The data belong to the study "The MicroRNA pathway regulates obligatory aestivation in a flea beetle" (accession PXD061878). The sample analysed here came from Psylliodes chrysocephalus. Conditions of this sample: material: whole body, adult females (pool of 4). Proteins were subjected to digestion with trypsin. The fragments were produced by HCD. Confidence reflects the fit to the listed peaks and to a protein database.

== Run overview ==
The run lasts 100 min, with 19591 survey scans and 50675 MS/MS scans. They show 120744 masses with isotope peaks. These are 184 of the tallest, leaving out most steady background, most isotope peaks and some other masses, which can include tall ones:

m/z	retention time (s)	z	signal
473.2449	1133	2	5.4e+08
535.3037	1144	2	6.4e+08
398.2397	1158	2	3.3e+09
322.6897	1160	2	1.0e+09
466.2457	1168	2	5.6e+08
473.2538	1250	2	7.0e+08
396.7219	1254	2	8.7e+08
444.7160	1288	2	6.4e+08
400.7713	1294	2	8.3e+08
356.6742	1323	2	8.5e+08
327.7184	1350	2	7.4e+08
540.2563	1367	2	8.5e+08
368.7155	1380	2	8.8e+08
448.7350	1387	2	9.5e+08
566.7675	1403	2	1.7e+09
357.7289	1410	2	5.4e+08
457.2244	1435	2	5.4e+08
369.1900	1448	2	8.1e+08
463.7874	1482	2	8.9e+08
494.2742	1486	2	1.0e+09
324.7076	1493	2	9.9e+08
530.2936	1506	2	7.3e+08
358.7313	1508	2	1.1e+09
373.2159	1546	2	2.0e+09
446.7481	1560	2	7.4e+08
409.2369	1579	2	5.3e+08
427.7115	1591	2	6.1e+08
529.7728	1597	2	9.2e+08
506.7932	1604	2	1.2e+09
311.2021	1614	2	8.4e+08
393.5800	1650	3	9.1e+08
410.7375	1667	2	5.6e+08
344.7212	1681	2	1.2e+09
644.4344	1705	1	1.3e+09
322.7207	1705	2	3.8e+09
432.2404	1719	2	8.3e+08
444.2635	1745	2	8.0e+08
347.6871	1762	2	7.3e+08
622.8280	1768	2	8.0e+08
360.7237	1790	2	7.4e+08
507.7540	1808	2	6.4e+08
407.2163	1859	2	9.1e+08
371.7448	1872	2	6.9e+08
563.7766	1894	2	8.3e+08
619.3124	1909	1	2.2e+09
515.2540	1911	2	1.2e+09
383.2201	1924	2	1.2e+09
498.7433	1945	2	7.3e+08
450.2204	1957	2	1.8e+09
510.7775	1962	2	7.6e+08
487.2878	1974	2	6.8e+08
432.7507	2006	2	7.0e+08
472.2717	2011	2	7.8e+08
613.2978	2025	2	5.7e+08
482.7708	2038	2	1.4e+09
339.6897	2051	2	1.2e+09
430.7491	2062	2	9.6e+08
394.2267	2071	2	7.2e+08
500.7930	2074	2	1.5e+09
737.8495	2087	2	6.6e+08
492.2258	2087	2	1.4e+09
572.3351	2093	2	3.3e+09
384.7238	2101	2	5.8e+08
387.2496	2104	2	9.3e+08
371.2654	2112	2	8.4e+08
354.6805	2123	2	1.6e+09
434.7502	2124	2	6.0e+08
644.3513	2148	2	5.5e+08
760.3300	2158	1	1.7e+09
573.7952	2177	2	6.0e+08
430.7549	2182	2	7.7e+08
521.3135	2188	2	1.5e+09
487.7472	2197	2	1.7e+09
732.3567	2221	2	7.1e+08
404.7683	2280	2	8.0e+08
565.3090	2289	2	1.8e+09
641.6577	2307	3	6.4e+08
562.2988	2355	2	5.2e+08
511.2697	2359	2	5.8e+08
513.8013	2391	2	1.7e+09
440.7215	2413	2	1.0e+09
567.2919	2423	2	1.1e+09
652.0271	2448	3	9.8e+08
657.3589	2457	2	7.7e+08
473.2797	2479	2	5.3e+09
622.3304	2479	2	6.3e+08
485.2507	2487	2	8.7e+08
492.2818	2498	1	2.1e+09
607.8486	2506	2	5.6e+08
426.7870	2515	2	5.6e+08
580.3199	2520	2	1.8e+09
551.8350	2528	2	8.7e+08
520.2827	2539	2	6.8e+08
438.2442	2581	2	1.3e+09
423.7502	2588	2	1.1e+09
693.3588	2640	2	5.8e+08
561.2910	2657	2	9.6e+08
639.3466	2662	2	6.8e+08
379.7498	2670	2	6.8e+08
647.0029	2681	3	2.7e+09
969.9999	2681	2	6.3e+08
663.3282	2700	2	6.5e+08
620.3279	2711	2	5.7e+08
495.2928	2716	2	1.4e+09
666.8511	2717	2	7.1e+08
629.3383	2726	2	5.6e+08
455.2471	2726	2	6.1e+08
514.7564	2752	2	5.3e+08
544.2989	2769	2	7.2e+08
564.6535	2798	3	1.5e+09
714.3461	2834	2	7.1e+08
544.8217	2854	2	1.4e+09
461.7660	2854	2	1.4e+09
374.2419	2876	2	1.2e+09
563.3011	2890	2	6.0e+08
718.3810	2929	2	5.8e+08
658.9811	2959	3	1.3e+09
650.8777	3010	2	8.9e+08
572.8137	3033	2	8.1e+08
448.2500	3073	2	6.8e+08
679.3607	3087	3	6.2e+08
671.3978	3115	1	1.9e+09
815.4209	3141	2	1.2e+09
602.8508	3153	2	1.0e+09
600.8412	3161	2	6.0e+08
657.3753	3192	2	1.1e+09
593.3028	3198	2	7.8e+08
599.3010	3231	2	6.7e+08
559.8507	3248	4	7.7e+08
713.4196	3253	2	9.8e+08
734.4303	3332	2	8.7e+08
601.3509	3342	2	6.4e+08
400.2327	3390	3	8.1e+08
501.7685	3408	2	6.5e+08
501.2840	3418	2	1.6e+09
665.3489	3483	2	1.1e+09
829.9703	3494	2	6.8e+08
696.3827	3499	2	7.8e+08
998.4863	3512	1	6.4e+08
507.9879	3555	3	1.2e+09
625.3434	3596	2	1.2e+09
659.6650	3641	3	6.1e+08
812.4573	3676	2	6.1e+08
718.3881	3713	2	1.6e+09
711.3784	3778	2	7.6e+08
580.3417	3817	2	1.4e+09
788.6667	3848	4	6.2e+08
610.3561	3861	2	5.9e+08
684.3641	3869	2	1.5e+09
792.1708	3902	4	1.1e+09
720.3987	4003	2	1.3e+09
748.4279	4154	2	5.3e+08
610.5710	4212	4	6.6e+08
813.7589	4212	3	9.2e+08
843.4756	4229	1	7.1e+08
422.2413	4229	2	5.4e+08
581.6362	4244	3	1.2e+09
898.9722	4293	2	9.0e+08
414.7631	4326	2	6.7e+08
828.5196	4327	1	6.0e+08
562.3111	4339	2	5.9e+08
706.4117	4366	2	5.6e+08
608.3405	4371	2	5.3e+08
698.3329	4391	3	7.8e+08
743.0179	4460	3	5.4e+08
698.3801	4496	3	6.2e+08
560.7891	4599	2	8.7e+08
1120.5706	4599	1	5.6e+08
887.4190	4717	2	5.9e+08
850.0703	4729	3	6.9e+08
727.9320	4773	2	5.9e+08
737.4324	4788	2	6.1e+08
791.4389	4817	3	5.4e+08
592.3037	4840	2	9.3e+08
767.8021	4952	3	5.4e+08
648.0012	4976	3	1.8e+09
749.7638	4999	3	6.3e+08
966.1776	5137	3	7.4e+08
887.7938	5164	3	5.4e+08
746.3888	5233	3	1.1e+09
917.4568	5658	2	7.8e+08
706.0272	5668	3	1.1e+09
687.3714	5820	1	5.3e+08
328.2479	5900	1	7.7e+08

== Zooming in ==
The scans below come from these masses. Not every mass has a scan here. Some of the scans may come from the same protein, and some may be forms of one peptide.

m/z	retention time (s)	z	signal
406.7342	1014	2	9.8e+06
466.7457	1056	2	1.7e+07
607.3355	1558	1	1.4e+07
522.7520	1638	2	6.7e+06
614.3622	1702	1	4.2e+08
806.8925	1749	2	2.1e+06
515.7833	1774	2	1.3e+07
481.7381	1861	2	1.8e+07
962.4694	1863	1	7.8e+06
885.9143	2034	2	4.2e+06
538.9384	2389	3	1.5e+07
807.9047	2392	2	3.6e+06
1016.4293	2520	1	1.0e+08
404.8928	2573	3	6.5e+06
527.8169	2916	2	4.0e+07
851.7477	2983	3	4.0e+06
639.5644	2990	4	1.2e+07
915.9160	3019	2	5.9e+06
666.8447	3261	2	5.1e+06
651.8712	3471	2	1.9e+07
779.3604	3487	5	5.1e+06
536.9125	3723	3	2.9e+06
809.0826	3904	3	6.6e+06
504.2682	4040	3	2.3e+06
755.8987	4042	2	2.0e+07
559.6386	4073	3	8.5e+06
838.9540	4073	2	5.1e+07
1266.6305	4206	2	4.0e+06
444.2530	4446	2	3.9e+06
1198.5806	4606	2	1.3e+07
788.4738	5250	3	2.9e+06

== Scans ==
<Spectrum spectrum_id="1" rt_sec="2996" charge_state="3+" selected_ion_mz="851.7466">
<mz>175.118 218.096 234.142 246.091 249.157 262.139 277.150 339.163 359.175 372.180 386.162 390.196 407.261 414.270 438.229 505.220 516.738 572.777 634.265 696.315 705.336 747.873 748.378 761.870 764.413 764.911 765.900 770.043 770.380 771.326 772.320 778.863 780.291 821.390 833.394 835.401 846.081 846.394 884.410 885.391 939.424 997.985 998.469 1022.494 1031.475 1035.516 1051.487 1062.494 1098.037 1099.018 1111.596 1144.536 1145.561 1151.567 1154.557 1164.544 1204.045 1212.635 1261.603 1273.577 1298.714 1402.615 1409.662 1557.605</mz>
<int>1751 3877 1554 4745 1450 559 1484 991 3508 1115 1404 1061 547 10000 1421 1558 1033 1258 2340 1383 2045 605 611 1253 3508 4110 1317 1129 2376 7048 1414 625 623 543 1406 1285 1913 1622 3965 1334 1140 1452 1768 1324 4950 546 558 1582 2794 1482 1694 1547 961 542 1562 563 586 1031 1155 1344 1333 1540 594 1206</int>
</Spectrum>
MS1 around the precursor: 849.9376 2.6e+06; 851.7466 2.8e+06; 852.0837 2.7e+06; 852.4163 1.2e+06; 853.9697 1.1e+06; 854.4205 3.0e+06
What it could be:
- NMLAEHDKLVEEIFIHEDQDK	0.99
Source protein: peptidylprolyl isomerase (PSYICH_LOCUS13181, A0A9P0D1L7)
What each peak is: y2+ 262.139; y3+ 390.196; y4+ 505.220; y5+ 634.265; y6+ 771.326; y6++ 386.162; y7+ 884.410; y8+ 1031.475; y9+ 1144.536; y9++ 572.777; y10+ 1273.577; y11+ 1402.615; y16++ 997.985; y17++ 1062.494; y18++ 1098.037; y19++ 1154.557; y19+++ 770.043; b2+ 246.091; b3+ 359.175; b6+ 696.315; b8+ 939.424; b10+ 1151.567; b12+ 1409.662; b12++ 705.336; b13++ 761.870; b14++ 835.401; b20++ 1204.045; y3-H2O+ 372.180; y19-H2O++ 1145.561; a2+ 218.096; precursor-NH3+++ 846.081; y19+++ M+1 770.380

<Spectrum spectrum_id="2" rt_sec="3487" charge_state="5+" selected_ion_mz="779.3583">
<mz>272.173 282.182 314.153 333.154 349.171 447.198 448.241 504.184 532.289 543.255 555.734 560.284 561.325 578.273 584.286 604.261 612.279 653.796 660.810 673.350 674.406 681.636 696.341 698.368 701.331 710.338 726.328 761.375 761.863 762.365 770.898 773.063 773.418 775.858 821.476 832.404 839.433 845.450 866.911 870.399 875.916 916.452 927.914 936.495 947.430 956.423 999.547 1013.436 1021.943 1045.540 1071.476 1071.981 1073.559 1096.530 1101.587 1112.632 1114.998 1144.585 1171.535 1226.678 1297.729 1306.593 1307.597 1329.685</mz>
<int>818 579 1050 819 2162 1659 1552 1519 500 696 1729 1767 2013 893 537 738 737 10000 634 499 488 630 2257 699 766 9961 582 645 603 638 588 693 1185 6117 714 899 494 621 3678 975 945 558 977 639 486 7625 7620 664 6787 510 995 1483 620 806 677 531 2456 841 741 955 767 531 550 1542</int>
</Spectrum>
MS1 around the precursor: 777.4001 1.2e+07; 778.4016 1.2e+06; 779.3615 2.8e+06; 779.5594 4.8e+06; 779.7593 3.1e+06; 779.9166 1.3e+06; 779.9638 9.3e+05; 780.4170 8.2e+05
What it could be:
- VPHTTHC(cam)LSTGDIMISVMGDNDDNGKC(cam)DFILVDSK selected as M+1	0.99
Source protein: Methanethiol oxidase (PSYICH_LOCUS6523, A0A9P0CSW1)
What each peak is: y3+ 349.171; y4+ 448.241; y5+ 561.325; y6+ 674.406; y7+ 821.476; y8+ 936.495; y9+ 1096.530; y15++ 870.399; y16++ 927.914; y17++ 956.423; y18++ 1021.943; y18+++ 681.636; y19++ 1071.476; y20++ 1114.998; y21++ 1171.535; b6+ 673.350; b12+ 1306.593; b12++ 653.796; b13++ 710.338; b14++ 775.858; b15++ 832.404; b16++ 875.916; b16+++ 584.286; y18-NH3++ 1013.436; b13-H2O++ 701.331; b16-H2O++ 866.911; b17-H2O++ 916.452; y19++ M+1 1071.981; b12+ M+1 1307.597

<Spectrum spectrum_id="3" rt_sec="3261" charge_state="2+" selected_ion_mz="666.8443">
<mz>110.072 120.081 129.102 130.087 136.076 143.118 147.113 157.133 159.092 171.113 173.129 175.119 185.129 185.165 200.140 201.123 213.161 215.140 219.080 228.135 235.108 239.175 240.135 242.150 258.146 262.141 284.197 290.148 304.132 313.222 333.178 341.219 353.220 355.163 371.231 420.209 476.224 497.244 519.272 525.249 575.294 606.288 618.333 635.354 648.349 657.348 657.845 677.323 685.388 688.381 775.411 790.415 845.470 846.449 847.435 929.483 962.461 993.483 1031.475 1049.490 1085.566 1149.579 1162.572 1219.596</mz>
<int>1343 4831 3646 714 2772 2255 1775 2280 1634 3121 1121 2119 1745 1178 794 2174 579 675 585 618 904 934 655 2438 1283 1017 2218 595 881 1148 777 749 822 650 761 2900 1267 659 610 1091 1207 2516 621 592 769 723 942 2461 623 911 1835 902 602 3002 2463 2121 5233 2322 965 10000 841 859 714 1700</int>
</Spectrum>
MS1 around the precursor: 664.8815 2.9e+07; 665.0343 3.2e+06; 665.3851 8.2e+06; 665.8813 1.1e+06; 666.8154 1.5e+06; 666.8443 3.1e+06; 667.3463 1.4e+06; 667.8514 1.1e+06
What it could be:
- LGISN(deam)GLAWSADK	0.99
Source protein: Regucalcin (PSYICH_LOCUS5830, A0A9P0G9P1)
What each peak is: y1+ 147.113; y2+ 262.141; y3+ 333.178; y4+ 420.209; y5+ 606.288; y6+ 677.323; y7+ 790.415; y8+ 847.435; y9+ 962.461; y10+ 1049.490; y10++ 525.249; y11+ 1162.572; y12+ 1219.596; b2+ 171.113; b3+ 284.197; b4+ 371.231; y1-H2O+ 129.102; y1-NH3+ 130.087; y10-H2O+ 1031.475; b4-H2O+ 353.220; a2+ 143.118; precursor-H2O++ 657.845; int. LA-CO 157.133; int. IS-CO 173.129; int. LA 185.129; int. IS 201.123; int. GIS-H2O 240.135; int. GLA 242.150; int. GIS 258.146; imm. W 159.092

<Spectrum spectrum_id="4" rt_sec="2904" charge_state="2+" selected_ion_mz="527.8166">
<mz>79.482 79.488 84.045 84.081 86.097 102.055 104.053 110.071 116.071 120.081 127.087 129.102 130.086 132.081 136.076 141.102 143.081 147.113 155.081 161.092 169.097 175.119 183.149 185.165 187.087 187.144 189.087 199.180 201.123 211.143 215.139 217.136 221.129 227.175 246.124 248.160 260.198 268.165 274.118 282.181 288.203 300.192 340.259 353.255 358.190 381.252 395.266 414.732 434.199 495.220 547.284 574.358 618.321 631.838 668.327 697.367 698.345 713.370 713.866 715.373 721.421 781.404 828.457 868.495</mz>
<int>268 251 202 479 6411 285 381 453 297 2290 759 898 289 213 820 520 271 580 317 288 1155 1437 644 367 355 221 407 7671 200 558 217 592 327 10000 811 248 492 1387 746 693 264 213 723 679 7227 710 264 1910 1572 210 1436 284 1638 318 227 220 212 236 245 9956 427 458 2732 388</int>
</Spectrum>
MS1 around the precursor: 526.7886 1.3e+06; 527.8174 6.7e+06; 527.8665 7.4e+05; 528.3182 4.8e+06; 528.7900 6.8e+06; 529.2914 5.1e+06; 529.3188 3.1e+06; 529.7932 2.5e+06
What it could be:
- LILPALGSDR	0.99
Source protein: Methanethiol oxidase (PSYICH_LOCUS6523, A0A9P0CSW1)
What each peak is: y1+ 175.119; y4+ 434.199; y5+ 547.284; y6+ 618.321; y7+ 715.373; y7++ 358.190; y8+ 828.457; y8++ 414.732; b2+ 227.175; b3+ 340.259; y7-H2O+ 697.367; y7-NH3+ 698.345; a2+ 199.180; int. PA-CO 141.102; int. PA 169.097; int. LP-CO 183.149; int. LP 211.143; int. LPA 282.181; int. ILPA 395.266; imm. L/I 86.097

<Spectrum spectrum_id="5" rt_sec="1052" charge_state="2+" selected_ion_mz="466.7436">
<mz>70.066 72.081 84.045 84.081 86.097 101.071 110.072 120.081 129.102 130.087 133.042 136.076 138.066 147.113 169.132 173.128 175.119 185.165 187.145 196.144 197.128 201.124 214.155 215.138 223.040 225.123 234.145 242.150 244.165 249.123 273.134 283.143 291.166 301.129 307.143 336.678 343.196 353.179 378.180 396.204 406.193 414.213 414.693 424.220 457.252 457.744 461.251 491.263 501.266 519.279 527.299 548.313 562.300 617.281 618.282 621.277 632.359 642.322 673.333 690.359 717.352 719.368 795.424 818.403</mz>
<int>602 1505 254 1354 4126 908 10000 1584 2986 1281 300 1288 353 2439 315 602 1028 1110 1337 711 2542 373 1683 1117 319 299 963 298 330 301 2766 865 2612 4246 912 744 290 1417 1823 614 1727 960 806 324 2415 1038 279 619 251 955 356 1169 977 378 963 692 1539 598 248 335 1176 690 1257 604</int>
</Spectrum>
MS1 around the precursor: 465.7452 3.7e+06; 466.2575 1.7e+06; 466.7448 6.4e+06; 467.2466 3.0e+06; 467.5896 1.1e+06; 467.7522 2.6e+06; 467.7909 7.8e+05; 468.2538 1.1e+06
What it could be: none found

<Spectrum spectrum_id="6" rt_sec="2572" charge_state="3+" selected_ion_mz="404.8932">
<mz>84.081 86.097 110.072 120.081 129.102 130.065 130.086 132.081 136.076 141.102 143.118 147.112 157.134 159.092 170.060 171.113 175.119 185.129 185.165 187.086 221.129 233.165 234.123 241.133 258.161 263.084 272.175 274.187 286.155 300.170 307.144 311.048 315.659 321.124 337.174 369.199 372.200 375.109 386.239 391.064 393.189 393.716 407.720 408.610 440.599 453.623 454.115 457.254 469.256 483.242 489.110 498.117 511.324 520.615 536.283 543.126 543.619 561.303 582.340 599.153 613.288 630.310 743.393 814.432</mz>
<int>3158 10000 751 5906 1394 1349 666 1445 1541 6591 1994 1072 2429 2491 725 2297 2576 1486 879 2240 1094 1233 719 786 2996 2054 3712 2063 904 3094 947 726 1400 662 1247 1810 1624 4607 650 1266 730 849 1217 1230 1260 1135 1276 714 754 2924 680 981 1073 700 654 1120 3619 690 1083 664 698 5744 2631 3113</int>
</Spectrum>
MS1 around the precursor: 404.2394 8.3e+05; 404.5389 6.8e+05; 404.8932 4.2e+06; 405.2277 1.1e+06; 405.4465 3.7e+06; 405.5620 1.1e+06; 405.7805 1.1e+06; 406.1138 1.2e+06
What it could be:
- LWVAIFNGHR	0.99
Source protein: Regucalcin (PSYICH_LOCUS5830, A0A9P0G9P1)
What each peak is: y1+ 175.119; y3+ 369.199; y4+ 483.242; y5+ 630.310; y5++ 315.659; y6+ 743.393; y6++ 372.200; y7+ 814.432; y7++ 407.720; y8++ 457.254; b2+ 300.170; y5-NH3+ 613.288; y5-NH3++ 307.144; a2+ 272.175; int. VA-CO 143.118; int. AI-CO 157.134; int. VA 171.113; int. AI 185.129; int. WV-CO 258.161; int. WV 286.155; imm. L/I 86.097; imm. H 110.072; imm. F 120.081; imm. W 159.092

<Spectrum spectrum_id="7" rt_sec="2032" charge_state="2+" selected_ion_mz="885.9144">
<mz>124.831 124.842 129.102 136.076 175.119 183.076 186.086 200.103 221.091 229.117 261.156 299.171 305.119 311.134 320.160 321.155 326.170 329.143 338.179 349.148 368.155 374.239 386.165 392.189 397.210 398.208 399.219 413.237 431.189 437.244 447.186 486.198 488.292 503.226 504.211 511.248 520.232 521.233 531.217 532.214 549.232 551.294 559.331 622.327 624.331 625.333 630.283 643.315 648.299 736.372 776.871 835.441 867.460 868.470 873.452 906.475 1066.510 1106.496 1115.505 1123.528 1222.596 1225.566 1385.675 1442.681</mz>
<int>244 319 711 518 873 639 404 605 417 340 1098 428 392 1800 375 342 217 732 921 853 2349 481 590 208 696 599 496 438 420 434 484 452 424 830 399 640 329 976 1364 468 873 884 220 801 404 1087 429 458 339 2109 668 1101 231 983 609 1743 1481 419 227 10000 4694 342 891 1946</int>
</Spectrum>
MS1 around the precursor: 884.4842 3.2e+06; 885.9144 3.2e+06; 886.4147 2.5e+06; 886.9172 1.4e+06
What it could be:
- EAQGYVGC(cam)AVNANVYR	0.99
Source protein: Methanethiol oxidase (PSYICH_LOCUS6523, A0A9P0CSW1)
What each peak is: y1+ 175.119; y2+ 338.179; y3+ 437.244; y4+ 551.294; y5+ 622.327; y6+ 736.372; y7+ 835.441; y8+ 906.475; y9+ 1066.510; y10+ 1123.528; y11+ 1222.596; y12+ 1385.675; y13+ 1442.681; b3+ 329.143; b4+ 386.165; b5+ 549.232; b6+ 648.299; y2-NH3+ 321.155; y10-NH3+ 1106.496; b2-H2O+ 183.076; b3-H2O+ 311.134; b4-H2O+ 368.155; b5-H2O+ 531.217; b6-H2O+ 630.283; a5+ 521.233; int. QG 186.086; int. AQ 200.103; int. GY 221.091; int. GYV 320.160; int. QGY 349.148; imm. Y 136.076

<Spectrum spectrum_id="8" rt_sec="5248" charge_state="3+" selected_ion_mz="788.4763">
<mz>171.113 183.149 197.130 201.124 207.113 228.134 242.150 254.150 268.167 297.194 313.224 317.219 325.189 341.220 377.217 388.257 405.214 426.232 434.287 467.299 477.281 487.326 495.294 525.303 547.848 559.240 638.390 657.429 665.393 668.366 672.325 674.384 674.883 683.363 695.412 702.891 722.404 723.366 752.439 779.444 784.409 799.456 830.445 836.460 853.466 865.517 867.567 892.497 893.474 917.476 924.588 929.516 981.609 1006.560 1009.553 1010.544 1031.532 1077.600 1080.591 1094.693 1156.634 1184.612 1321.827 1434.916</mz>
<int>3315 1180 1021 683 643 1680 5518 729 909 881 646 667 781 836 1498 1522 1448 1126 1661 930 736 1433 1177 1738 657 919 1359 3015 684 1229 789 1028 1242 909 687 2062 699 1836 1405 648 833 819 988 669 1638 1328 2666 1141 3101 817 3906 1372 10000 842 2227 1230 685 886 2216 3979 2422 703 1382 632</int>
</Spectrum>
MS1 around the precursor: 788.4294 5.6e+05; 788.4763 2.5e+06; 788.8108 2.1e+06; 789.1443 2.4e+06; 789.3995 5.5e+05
What it could be:
- AVAYPVTGAVLGGIIGGPIGLVAGLK	0.99
Source protein: t-SNARE coiled-coil homology domain-containing protein (PSYICH_LOCUS8988, A0A9P0GCR7)
What each peak is: y3+ 317.219; y4+ 388.257; y5+ 487.326; y7+ 657.429; y9+ 867.567; y9++ 434.287; y10+ 924.588; y11+ 981.609; y12+ 1094.693; y12++ 547.848; y15+ 1321.827; y16+ 1434.916; b2+ 171.113; b3+ 242.150; b4+ 405.214; b9+ 830.445; b10+ 929.516; b13+ 1156.634; a4+ 377.217; int. PV 197.130; int. VT 201.124; int. GAV 228.134; int. GPI 268.167; int. IGGP 325.189; int. GAVL 341.220; int. PVTGA 426.232; int. PVTGAV 525.303

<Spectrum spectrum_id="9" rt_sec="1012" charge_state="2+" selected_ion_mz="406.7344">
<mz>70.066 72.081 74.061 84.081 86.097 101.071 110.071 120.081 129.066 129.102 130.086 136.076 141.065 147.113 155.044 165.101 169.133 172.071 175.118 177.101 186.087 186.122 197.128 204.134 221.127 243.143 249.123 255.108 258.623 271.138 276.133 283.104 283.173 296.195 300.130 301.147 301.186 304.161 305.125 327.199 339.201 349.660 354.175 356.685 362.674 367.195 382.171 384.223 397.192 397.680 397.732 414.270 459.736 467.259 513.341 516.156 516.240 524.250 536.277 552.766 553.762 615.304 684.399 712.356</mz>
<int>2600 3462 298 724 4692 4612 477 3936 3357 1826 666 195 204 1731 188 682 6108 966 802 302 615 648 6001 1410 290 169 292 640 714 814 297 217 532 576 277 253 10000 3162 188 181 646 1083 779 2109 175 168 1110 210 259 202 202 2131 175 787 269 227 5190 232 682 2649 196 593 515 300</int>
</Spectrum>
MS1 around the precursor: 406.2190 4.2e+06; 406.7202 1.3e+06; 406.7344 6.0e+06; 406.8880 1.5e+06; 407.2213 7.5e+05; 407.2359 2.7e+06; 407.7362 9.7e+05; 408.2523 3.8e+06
What it could be:
- GAGNVIPGK	0.99
Source protein: peptidylprolyl isomerase (PSYICH_LOCUS13181, A0A9P0D1L7)
What each peak is: y1+ 147.113; y2+ 204.134; y3+ 301.186; y4+ 414.270; y5+ 513.341; y7+ 684.399; b2+ 129.066; b3+ 186.087; b4+ 300.130; y1-H2O+ 129.102; y1-NH3+ 130.086; y2-H2O+ 186.122; b4-NH3+ 283.104; b5-NH3+ 382.171; a2+ 101.071; precursor-H2O++ 397.732; int. GN 172.071; int. GNV 271.138; int. NVI 327.199; int. GNVI 384.223; imm. P 70.066; imm. V 72.081; imm. K-NH3 84.081; imm. L/I 86.097

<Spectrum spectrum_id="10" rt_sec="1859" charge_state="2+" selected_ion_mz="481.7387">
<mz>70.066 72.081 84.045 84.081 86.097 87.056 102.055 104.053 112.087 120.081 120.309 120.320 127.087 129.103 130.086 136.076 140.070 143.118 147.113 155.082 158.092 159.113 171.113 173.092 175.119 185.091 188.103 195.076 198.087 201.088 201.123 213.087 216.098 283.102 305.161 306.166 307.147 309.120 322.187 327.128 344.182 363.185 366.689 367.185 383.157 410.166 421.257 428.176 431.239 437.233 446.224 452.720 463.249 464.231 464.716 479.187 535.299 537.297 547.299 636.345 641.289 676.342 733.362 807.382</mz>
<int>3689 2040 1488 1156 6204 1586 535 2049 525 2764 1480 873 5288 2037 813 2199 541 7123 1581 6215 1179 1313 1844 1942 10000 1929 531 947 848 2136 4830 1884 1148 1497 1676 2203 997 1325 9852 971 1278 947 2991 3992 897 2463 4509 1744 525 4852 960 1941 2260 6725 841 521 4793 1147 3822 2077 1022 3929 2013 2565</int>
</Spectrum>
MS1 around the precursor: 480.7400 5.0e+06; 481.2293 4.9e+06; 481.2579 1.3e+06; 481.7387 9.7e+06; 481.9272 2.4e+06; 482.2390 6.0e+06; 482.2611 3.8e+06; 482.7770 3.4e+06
What it could be:
- (pyro)-QTNTNVFR	0.99
Source protein: peptidylprolyl isomerase (PSYICH_LOCUS13181, A0A9P0D1L7)
What each peak is: y1+ 175.119; y2+ 322.187; y3+ 421.257; y4+ 535.299; y5+ 636.345; b2+ 213.087; b3+ 327.128; b4+ 428.176; b6+ 641.289; y1-NH3+ 158.092; y2-NH3+ 305.161; y6-NH3+ 733.362; y6-H2O++ 366.689; y6-NH3++ 367.185; b2-H2O+ 195.076; b3-H2O+ 309.120; b4-H2O+ 410.166; a1+ 84.045; a2+ 185.091; imm. V 72.081; imm. N 87.056; imm. R-NH3 112.087; imm. F 120.081

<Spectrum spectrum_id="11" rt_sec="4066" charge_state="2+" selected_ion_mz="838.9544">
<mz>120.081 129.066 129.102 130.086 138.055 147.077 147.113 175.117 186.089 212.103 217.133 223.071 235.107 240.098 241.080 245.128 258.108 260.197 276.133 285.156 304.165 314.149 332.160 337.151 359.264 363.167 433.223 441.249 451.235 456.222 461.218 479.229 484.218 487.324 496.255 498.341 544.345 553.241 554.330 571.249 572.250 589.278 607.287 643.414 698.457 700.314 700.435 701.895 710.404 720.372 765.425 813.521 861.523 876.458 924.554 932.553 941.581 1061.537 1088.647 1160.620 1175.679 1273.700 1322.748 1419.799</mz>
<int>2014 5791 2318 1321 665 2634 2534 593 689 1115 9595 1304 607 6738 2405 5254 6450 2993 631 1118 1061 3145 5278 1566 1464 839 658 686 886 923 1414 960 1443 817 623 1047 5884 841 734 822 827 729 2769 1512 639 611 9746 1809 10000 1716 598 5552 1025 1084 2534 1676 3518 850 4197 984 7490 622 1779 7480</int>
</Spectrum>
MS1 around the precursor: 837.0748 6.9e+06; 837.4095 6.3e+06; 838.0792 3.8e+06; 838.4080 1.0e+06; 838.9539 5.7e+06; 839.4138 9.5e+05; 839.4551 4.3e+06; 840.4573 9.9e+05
What it could be:
- EQPFSFQLGVGQVIK	0.99
Source protein: peptidylprolyl isomerase (PSYICH_LOCUS13181, A0A9P0D1L7)
What each peak is: y1+ 147.113; y2+ 260.197; y3+ 359.264; y4+ 487.324; y5+ 544.345; y6+ 643.414; y7+ 700.435; y8+ 813.521; y9+ 941.581; y10+ 1088.647; y11+ 1175.679; y12+ 1322.748; y13+ 1419.799; y13++ 710.404; b2+ 258.108; y1-H2O+ 129.102; y1-NH3+ 130.086; y9-NH3+ 924.554; y13-NH3++ 701.895; y14-H2O++ 765.425; b2-H2O+ 240.098; b2-NH3+ 241.080; b3-H2O+ 337.151; b4-H2O+ 484.218; b5-H2O+ 571.249; int. GQ 186.089; int. PF-CO 217.133; int. FS 235.107; int. PF 245.128; int. FQ 276.133; int. VGQ 285.156; int. PFS-H2O 314.149; int. PFS 332.160; int. SFQ 363.167; int. PFSF 479.229; int. PFSFQ 607.287; int. PFSFQL 720.372; imm. F 120.081

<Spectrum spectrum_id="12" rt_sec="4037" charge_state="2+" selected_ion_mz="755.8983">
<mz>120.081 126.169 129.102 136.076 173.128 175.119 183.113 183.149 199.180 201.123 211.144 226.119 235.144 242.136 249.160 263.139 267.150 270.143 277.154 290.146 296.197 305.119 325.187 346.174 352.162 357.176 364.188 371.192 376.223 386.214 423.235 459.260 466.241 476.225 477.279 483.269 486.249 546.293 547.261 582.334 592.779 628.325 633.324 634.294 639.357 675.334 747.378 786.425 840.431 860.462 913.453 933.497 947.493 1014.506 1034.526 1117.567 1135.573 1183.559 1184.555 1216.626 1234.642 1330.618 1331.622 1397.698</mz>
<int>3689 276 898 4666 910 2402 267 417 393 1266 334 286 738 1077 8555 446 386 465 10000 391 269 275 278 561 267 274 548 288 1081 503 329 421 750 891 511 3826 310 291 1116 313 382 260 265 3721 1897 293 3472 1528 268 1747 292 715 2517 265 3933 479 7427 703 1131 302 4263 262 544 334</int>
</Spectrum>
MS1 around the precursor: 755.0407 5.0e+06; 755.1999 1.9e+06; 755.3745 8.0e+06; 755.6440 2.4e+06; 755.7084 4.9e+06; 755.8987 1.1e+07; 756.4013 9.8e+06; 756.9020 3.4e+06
What it could be:
- LYVTSSLLSAWDR	0.99
Source protein: Methanethiol oxidase (PSYICH_LOCUS6523, A0A9P0CSW1)
What each peak is: y1+ 175.119; y2+ 290.146; y3+ 476.225; y4+ 547.261; y5+ 634.294; y6+ 747.378; y7+ 860.462; y8+ 947.493; y9+ 1034.526; y10+ 1135.573; y11+ 1234.642; y12+ 1397.698; b2+ 277.154; b3+ 376.223; y10-H2O+ 1117.567; y11-H2O+ 1216.626; b4-H2O+ 459.260; b5-H2O+ 546.293; b6-H2O+ 633.324; a2+ 249.160; int. VT-CO 173.128; int. VT-H2O 183.113; int. VT 201.123; int. YV-CO 235.144; int. YV 263.139; int. YVT-H2O 346.174; int. YVT 364.188; imm. Y 136.076

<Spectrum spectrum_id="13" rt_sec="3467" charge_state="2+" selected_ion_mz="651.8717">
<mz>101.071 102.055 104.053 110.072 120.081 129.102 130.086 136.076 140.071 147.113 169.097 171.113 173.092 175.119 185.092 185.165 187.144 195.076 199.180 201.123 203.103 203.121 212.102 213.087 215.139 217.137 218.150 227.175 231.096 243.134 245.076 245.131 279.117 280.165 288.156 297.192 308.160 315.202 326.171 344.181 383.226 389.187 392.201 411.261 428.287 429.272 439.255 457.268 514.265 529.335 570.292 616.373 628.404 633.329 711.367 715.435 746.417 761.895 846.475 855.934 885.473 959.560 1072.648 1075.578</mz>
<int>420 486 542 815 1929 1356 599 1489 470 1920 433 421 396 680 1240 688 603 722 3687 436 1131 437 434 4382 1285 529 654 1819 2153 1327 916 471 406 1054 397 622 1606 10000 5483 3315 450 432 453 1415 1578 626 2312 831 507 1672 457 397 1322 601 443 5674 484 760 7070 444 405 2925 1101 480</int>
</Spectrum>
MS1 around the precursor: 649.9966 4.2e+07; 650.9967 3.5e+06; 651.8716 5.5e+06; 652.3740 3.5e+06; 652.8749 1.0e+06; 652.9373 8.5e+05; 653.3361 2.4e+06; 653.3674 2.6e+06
What it could be:
- ETLLMSVTLPAK	0.99
Source protein: Regucalcin (PSYICH_LOCUS5830, A0A9P0G9P1)
What each peak is: y1+ 147.113; y2+ 218.150; y3+ 315.202; y4+ 428.287; y5+ 529.335; y6+ 628.404; y7+ 715.435; y8+ 846.475; y9+ 959.560; y10+ 1072.648; b2+ 231.096; b3+ 344.181; b4+ 457.268; y1-H2O+ 129.102; y1-NH3+ 130.086; y2-NH3+ 201.123; y3-H2O+ 297.192; y4-NH3+ 411.261; b2-H2O+ 213.087; b3-H2O+ 326.171; b4-H2O+ 439.255; b5-H2O+ 570.292; a1+ 102.055; a2+ 203.103; a4+ 429.272; int. PA 169.097; int. TL-CO 187.144; int. LL-CO 199.180; int. TL 215.139; int. LM-CO 217.137; int. LL 227.175; int. LM 245.131; int. SVT 288.156; int. TLPA 383.226; imm. M 104.053

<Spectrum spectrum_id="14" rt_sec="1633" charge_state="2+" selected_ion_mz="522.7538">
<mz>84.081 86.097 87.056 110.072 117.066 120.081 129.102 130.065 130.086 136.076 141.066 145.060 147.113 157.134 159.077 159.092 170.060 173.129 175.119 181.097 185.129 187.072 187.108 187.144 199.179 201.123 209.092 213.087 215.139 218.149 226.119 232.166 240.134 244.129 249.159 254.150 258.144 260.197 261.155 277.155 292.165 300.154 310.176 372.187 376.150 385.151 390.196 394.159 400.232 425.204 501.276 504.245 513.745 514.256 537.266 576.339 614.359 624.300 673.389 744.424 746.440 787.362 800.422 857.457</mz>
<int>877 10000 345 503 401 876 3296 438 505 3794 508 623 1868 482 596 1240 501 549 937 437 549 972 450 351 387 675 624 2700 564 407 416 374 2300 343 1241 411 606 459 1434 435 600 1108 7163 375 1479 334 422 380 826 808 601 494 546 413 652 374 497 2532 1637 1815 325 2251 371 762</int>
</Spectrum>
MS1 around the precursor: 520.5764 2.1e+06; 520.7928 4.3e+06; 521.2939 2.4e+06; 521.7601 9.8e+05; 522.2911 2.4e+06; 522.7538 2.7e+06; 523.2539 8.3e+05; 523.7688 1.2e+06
What it could be:
- GSLYSFENK	0.99
Source protein: Regucalcin (PSYICH_LOCUS5830, A0A9P0G9P1)
What each peak is: y1+ 147.113; y2+ 261.155; y3+ 390.196; y4+ 537.266; y5+ 624.300; y6+ 787.362; b2+ 145.060; b3+ 258.144; y1-H2O+ 129.102; y1-NH3+ 130.086; y2-NH3+ 244.129; y3-H2O+ 372.187; b3-H2O+ 240.134; a2+ 117.066; precursor-H2O++ 513.745; int. SL-CO 173.129; int. SL 201.123; int. LY-CO 249.159; int. LY 277.155; imm. K-NH3 84.081; imm. L/I 86.097; imm. N 87.056; imm. F 120.081; imm. Y 136.076

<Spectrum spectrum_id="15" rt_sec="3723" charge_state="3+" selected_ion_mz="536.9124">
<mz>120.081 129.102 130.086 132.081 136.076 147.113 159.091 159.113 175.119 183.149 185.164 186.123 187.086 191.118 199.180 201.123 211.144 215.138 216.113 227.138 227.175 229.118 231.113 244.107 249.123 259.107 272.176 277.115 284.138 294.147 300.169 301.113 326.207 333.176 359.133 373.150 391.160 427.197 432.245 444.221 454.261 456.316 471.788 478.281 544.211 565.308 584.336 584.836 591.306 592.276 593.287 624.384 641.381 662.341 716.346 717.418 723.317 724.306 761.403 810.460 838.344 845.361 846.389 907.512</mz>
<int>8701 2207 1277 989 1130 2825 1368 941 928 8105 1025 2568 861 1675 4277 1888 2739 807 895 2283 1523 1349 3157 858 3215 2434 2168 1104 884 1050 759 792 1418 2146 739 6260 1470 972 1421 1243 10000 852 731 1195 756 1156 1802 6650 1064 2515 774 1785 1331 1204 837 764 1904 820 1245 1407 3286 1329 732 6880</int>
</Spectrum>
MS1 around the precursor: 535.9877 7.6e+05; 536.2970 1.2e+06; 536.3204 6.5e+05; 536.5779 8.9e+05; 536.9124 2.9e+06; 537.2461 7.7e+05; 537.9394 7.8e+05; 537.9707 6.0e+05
What it could be:
- GWDQGLLDMC(cam)VGEK selected as M+1	0.90
Source protein: peptidylprolyl isomerase (PSYICH_LOCUS13181, A0A9P0D1L7)
What each peak is: y1+ 147.113; y3+ 333.176; y4+ 432.245; y5+ 592.276; y6+ 723.317; y7+ 838.344; b2+ 244.107; b3+ 359.133; b5+ 544.211; y1-H2O+ 129.102; y1-NH3+ 130.086; a2+ 216.113; imm. W 159.091

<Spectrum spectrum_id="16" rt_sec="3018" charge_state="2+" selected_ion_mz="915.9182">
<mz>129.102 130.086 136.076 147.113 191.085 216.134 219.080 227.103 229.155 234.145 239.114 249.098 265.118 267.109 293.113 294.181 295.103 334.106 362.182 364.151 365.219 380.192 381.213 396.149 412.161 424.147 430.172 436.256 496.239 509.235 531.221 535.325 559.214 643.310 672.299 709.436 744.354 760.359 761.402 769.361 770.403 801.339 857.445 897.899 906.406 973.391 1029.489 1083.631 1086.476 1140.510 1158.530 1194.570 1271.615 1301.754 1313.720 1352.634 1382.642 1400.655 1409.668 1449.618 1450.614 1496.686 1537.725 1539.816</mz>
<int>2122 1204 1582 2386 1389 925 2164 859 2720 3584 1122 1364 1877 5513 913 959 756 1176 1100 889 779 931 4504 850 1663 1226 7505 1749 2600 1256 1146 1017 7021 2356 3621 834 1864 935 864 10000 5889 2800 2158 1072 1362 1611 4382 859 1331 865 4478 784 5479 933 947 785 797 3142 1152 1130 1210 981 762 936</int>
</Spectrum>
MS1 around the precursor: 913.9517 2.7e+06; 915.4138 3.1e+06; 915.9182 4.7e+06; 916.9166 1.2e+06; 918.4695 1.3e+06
What it could be: not identified

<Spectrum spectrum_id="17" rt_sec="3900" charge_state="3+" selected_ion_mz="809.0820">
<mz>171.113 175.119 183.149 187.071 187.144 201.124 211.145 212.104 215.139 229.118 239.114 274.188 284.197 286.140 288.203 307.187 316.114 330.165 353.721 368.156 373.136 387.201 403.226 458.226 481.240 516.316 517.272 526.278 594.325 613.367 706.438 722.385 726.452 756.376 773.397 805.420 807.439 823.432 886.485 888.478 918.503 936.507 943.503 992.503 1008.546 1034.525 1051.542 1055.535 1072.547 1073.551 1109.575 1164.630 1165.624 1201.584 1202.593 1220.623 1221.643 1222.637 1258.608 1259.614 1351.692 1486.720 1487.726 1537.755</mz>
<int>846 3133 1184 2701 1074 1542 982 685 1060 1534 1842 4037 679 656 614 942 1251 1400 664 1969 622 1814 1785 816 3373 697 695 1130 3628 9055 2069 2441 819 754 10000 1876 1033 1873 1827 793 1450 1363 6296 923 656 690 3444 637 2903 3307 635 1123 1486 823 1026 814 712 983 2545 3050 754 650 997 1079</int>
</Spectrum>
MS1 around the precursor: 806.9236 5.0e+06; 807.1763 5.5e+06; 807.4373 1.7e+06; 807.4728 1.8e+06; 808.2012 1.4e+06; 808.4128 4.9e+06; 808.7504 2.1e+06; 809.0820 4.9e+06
What it could be:
- THELIQTIDLGEEGIC(cam)PLEVR selected as M+3	0.99
Source protein: Methanethiol oxidase (PSYICH_LOCUS6523, A0A9P0CSW1)
What each peak is: y1+ 175.119; y2+ 274.188; y3+ 403.226; y4+ 516.316; y5+ 613.367; y5++ 307.187; y6+ 773.397; y6++ 387.201; y7+ 886.485; y8+ 943.503; y9+ 1072.547; y10+ 1201.584; y11+ 1258.608; y13+ 1486.720; b2+ 239.114; b3+ 368.156; b4+ 481.240; b5+ 594.325; b6+ 722.385; b7+ 823.432; b8+ 936.507; b9+ 1051.542; b9++ 526.278; b10+ 1164.630; b11+ 1221.643; y6-NH3+ 756.376; b7-H2O+ 805.420; b8-H2O+ 918.503; b9-NH3+ 1034.525; b9-H2O++ 517.272; int. LG 171.113; int. PL-CO 183.149; int. GE 187.071; int. TI-CO 187.144; int. ID-CO 201.124; int. PL 211.145; int. TI 215.139; int. ID 229.118; int. DLG 286.140; int. GEE 316.114; int. TID 330.165; int. GEEG 373.136; int. QTID 458.226; y9+ M+1 1073.551; b10+ M+1 1165.624; y10+ M+1 1202.593; b11+ M+1 1222.637; y11+ M+1 1259.614; y13+ M+1 1487.726

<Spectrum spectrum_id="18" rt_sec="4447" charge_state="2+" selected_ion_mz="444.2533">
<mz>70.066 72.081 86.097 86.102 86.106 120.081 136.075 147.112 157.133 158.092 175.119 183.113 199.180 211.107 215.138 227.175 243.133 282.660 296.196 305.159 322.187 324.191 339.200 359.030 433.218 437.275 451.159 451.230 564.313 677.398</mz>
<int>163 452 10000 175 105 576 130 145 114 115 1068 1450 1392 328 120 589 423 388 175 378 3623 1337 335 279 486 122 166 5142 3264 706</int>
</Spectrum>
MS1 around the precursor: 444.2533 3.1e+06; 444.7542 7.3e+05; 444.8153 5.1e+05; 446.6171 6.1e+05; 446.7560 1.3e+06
What it could be:
- (pyro)-QVLLEFR	0.99
Source protein: Small ribosomal subunit protein uS15m (PSYICH_LOCUS10155, A0A9P0D1C7)
What each peak is: y1+ 175.119; y2+ 322.187; y3+ 451.230; y4+ 564.313; y4++ 282.660; y5+ 677.398; y5++ 339.200; b2+ 211.107; b3+ 324.191; b4+ 437.275; y1-NH3+ 158.092; y2-NH3+ 305.159; y3-H2O+ 433.218; a2+ 183.113; a3+ 296.196; int. LL-CO 199.180; int. LE-CO 215.138; int. LL 227.175; int. LE 243.133; imm. V 72.081; imm. L/I 86.097; imm. F 120.081

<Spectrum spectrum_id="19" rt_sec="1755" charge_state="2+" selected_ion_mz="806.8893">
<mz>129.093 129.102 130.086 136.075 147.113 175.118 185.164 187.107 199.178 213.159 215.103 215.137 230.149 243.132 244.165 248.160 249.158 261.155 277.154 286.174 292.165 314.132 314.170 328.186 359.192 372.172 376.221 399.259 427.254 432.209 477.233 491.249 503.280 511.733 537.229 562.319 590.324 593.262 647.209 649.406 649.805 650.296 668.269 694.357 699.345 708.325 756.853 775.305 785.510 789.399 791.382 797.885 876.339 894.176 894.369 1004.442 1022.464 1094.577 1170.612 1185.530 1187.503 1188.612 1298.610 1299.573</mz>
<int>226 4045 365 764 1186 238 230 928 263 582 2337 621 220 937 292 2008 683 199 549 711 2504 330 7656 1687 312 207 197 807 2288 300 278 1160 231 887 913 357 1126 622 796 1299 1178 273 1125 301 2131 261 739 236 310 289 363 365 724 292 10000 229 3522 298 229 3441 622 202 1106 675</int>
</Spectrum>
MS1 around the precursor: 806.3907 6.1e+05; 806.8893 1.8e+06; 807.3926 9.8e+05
What it could be:
- VDVLYKPEMC(cam)ETK selected as M+1	0.99
Source protein: peptidylprolyl isomerase (PSYICH_LOCUS13181, A0A9P0D1L7)
What each peak is: y1+ 147.113; y2+ 248.160; y4+ 537.229; y5+ 668.269; y7+ 894.369; y8+ 1022.464; y8++ 511.733; y9+ 1185.530; y9++ 593.262; y10+ 1298.610; y10++ 649.805; y11++ 699.345; y12++ 756.853; b2+ 215.103; b3+ 314.170; b4+ 427.254; b5+ 590.324; y1-H2O+ 129.102; y1-NH3+ 130.086; y2-H2O+ 230.149; y3-H2O+ 359.192; y8-H2O+ 1004.442; a2+ 187.107; a3+ 286.174; a4+ 399.259; a5+ 562.319; precursor-NH3++ 797.885; int. VL-CO 185.164; int. VL 213.159; int. LY-CO 249.158; int. LY 277.154; int. YK 292.165; int. DVL 328.186; int. VLY 376.221; int. DVLY 491.249; imm. Y 136.075

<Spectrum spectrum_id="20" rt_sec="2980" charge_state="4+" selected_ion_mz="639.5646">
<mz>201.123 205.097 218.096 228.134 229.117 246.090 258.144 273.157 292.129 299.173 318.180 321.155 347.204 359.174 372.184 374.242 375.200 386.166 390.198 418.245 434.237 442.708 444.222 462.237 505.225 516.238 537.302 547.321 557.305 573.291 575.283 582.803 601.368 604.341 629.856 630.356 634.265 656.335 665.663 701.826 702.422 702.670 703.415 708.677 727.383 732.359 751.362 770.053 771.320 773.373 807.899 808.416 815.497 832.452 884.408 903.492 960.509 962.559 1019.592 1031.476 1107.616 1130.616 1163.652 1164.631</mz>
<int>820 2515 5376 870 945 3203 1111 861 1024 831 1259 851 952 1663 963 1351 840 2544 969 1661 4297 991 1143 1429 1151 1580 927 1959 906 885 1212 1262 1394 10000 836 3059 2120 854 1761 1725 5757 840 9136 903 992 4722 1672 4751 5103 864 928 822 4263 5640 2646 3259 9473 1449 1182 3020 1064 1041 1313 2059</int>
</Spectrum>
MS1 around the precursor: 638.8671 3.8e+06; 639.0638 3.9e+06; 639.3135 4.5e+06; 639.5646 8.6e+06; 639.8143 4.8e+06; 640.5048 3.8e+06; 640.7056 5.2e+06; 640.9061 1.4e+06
What it could be:
- NMLAEHDKLVEEIFIHEDQDK selected as M+2	0.99
Source protein: peptidylprolyl isomerase (PSYICH_LOCUS13181, A0A9P0D1L7)
What each peak is: y3+ 390.198; y4+ 505.225; y5+ 634.265; y6+ 771.320; y6++ 386.166; y7+ 884.408; y7++ 442.708; y8+ 1031.476; y8++ 516.238; y11++ 701.826; y12++ 751.362; y13++ 807.899; y16+++ 665.663; y17+++ 708.677; y18+++ 732.359; y19+++ 770.053; b2+ 246.090; b3+ 359.174; y3-H2O+ 372.184; a2+ 218.096; int. IFI 374.242

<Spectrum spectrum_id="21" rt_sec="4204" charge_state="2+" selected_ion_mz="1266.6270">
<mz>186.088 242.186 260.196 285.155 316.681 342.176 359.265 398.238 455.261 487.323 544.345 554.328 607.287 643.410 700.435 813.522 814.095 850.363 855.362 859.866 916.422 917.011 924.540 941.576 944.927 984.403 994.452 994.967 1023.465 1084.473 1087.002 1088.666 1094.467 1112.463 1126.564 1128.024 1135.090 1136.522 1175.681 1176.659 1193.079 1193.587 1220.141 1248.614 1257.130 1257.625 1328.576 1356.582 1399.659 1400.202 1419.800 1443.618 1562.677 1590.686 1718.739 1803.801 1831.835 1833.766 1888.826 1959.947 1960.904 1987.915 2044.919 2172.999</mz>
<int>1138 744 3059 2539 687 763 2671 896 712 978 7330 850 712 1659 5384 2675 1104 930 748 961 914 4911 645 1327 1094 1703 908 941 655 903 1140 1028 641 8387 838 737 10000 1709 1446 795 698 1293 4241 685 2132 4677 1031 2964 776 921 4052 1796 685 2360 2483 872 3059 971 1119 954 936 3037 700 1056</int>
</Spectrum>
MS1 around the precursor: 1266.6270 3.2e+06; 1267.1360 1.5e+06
What it could be:
- FDSSFDREQPFSFQLGVGQVIK selected as M+1	0.99
Source protein: peptidylprolyl isomerase (PSYICH_LOCUS13181, A0A9P0D1L7)
What each peak is: y2+ 260.196; y3+ 359.265; y4+ 487.323; y5+ 544.345; y6+ 643.410; y7+ 700.435; y8+ 813.522; y9+ 941.576; y11+ 1175.681; y13+ 1419.800; y16++ 917.011; y20++ 1135.090; b7+ 855.362; b8+ 984.403; b9+ 1112.463; b11+ 1356.582; b12+ 1443.618; b13+ 1590.686; b14+ 1718.739; b15+ 1831.835; b15++ 916.422; b16++ 944.927; b17+ 1987.915; b19+ 2172.999; b19++ 1087.002; b21++ 1193.079; y2-H2O+ 242.186; y20-NH3++ 1126.564; b20-NH3++ 1128.024; a9+ 1084.473; precursor-H2O++ 1257.130; precursor-NH3++ 1257.625; int. GQ 186.088; int. VGQ 285.155; int. GVGQ 342.176; int. QLGV 398.238; int. PFSFQ 607.287; b21++ M+1 1193.587

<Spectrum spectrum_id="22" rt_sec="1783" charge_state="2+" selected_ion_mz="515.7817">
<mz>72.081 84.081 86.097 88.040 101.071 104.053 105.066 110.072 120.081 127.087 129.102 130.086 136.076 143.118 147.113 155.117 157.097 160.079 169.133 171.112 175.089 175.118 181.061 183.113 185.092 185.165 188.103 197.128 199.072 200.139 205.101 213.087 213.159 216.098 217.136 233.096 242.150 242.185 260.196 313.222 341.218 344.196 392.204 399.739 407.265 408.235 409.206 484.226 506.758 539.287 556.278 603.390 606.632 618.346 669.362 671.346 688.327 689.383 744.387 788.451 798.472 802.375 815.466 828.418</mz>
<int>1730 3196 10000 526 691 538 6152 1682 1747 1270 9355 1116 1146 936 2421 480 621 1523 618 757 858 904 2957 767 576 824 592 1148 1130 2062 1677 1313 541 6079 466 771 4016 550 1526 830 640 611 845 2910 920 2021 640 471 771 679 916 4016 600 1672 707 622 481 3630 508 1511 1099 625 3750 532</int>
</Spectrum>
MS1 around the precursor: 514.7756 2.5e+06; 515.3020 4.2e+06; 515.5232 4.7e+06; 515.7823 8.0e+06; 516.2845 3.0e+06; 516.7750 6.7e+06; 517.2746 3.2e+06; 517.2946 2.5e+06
What it could be:
- SQPDPVFIK	0.99
Source protein: Methanethiol oxidase (PSYICH_LOCUS6523, A0A9P0CSW1)
What each peak is: y1+ 147.113; y2+ 260.196; y3+ 407.265; y5+ 603.390; y7+ 815.466; y7++ 408.235; b2+ 216.098; y1-H2O+ 129.102; y1-NH3+ 130.086; y2-H2O+ 242.185; b2-NH3+ 199.072; a2+ 188.103; int. PVF 344.196; int. PDPV 409.206; int. PDPVF 556.278; int. PDPVFI 669.362; imm. V 72.081; imm. K-NH3 84.081; imm. L/I 86.097; imm. D 88.040; imm. Q 101.071; imm. F 120.081
Apparently also in the isolation window: AGLVAGDSVIK, charge 2, m/z 515.30; its peaks: b3+ 242.150; b4+ 341.218; y6+ 618.346; y7+ 689.383; y8+ 788.451

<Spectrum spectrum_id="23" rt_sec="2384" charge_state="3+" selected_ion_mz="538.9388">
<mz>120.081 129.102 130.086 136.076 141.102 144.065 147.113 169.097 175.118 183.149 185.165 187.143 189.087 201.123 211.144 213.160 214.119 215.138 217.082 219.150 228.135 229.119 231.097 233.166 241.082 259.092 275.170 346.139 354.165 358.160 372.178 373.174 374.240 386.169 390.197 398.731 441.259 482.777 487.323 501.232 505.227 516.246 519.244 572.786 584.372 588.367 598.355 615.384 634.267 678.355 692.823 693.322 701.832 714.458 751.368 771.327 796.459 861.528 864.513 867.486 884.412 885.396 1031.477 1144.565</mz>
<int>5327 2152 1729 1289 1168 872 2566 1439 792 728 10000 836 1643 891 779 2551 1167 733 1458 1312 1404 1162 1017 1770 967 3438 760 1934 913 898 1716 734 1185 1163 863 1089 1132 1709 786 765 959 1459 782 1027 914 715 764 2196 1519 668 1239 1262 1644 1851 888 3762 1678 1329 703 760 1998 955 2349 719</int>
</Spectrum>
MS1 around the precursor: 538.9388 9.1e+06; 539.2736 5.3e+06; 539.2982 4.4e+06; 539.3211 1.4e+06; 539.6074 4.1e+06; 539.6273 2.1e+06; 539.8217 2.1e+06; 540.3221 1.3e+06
Against scan 1, this peptide measures about 938.42 Da lighter. The peaks in common include scan 1's y3+, y4+, y5+, y6+, y6++, y7+, y8+ and y9++.
What it could be:
- LVEEIFIHEDQDK	0.99
Source protein: peptidylprolyl isomerase (PSYICH_LOCUS13181, A0A9P0D1L7)
What each peak is: y1+ 147.113; y3+ 390.197; y4+ 505.227; y5+ 634.267; y6+ 771.327; y6++ 386.169; y7+ 884.412; y8+ 1031.477; y8++ 516.246; y9+ 1144.565; y9++ 572.786; y11++ 701.832; y12++ 751.368; b2+ 213.160; y1-H2O+ 129.102; y1-NH3+ 130.086; y3-NH3+ 373.174; y11-H2O++ 692.823; y11-NH3++ 693.322; a2+ 185.165; int. VE-CO 201.123; int. VE 229.119; int. EE-CO 231.097; int. EE-H2O 241.082; int. EE 259.092; int. EEI-H2O 354.165; int. VEE 358.160; int. EEI 372.178; int. EEIF 519.244; imm. F 120.081

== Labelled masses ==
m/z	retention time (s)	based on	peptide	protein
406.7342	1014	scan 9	GAGNVIPGK	peptidylprolyl isomerase (A0A9P0D1L7)
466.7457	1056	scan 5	unassigned	-
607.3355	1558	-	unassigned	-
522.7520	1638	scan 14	GSLYSFENK	Regucalcin (A0A9P0G9P1)
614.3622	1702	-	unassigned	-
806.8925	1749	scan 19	VDVLYKPEMC(cam)ETK selected as M+1	peptidylprolyl isomerase (A0A9P0D1L7)
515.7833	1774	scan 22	SQPDPVFIK	Methanethiol oxidase (A0A9P0CSW1)
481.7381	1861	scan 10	(pyro)-QTNTNVFR	peptidylprolyl isomerase (A0A9P0D1L7)
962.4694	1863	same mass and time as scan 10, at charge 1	(pyro)-QTNTNVFR	peptidylprolyl isomerase (A0A9P0D1L7)
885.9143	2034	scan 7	EAQGYVGC(cam)AVNANVYR	Methanethiol oxidase (A0A9P0CSW1)
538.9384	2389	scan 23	LVEEIFIHEDQDK	peptidylprolyl isomerase (A0A9P0D1L7)
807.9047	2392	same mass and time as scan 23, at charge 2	LVEEIFIHEDQDK	peptidylprolyl isomerase (A0A9P0D1L7)
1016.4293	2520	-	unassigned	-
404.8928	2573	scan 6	LWVAIFNGHR	Regucalcin (A0A9P0G9P1)
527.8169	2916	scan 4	LILPALGSDR	Methanethiol oxidase (A0A9P0CSW1)
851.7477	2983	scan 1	NMLAEHDKLVEEIFIHEDQDK	peptidylprolyl isomerase (A0A9P0D1L7)
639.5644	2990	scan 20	NMLAEHDKLVEEIFIHEDQDK selected as M+2	peptidylprolyl isomerase (A0A9P0D1L7)
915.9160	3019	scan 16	unassigned	-
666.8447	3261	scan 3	LGISN(deam)GLAWSADK	Regucalcin (A0A9P0G9P1)
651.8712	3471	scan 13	ETLLMSVTLPAK	Regucalcin (A0A9P0G9P1)
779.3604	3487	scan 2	VPHTTHC(cam)LSTGDIMISVMGDNDDNGKC(cam)DFILVDSK selected as M+1	Methanethiol oxidase (A0A9P0CSW1)
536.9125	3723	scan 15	GWDQGLLDMC(cam)VGEK selected as M+1	peptidylprolyl isomerase (A0A9P0D1L7)
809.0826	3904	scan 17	THELIQTIDLGEEGIC(cam)PLEVR selected as M+3	Methanethiol oxidase (A0A9P0CSW1)
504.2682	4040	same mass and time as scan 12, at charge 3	LYVTSSLLSAWDR	Methanethiol oxidase (A0A9P0CSW1)
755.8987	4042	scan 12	LYVTSSLLSAWDR	Methanethiol oxidase (A0A9P0CSW1)
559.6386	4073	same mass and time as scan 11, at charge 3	EQPFSFQLGVGQVIK	peptidylprolyl isomerase (A0A9P0D1L7)
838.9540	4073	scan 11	EQPFSFQLGVGQVIK	peptidylprolyl isomerase (A0A9P0D1L7)
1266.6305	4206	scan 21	FDSSFDREQPFSFQLGVGQVIK selected as M+1	peptidylprolyl isomerase (A0A9P0D1L7)
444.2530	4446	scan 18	(pyro)-QVLLEFR	Small ribosomal subunit protein uS15m (A0A9P0D1C7)
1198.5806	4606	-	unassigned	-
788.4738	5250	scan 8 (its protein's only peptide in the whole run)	AVAYPVTGAVLGGIIGGPIGLVAGLK	t-SNARE coiled-coil homology domain-containing protein (A0A9P0GCR7) (rests on one peptide)

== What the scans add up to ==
- Scans 1, 9, 10, 11, 15, 19, 20, 21 and 23: 8 peptides of peptidylprolyl isomerase (PSYICH_LOCUS13181, A0A9P0D1L7). These scans cover residues 27-39, 60-95, 110-118, 135-142 and 179-199 of its 216 residues.
- Scans 2, 4, 7, 12, 17 and 22: 6 peptides of Methanethiol oxidase (PSYICH_LOCUS6523, A0A9P0CSW1). These scans cover residues 95-104, 135-169, 236-256, 263-278, 374-382 and 402-414 of its 478 residues.
- Scans 3, 6, 13 and 14: 4 peptides of Regucalcin (PSYICH_LOCUS5830, A0A9P0G9P1). These scans cover residues 167-175, 184-196, 250-259 and 269-280 of its 336 residues.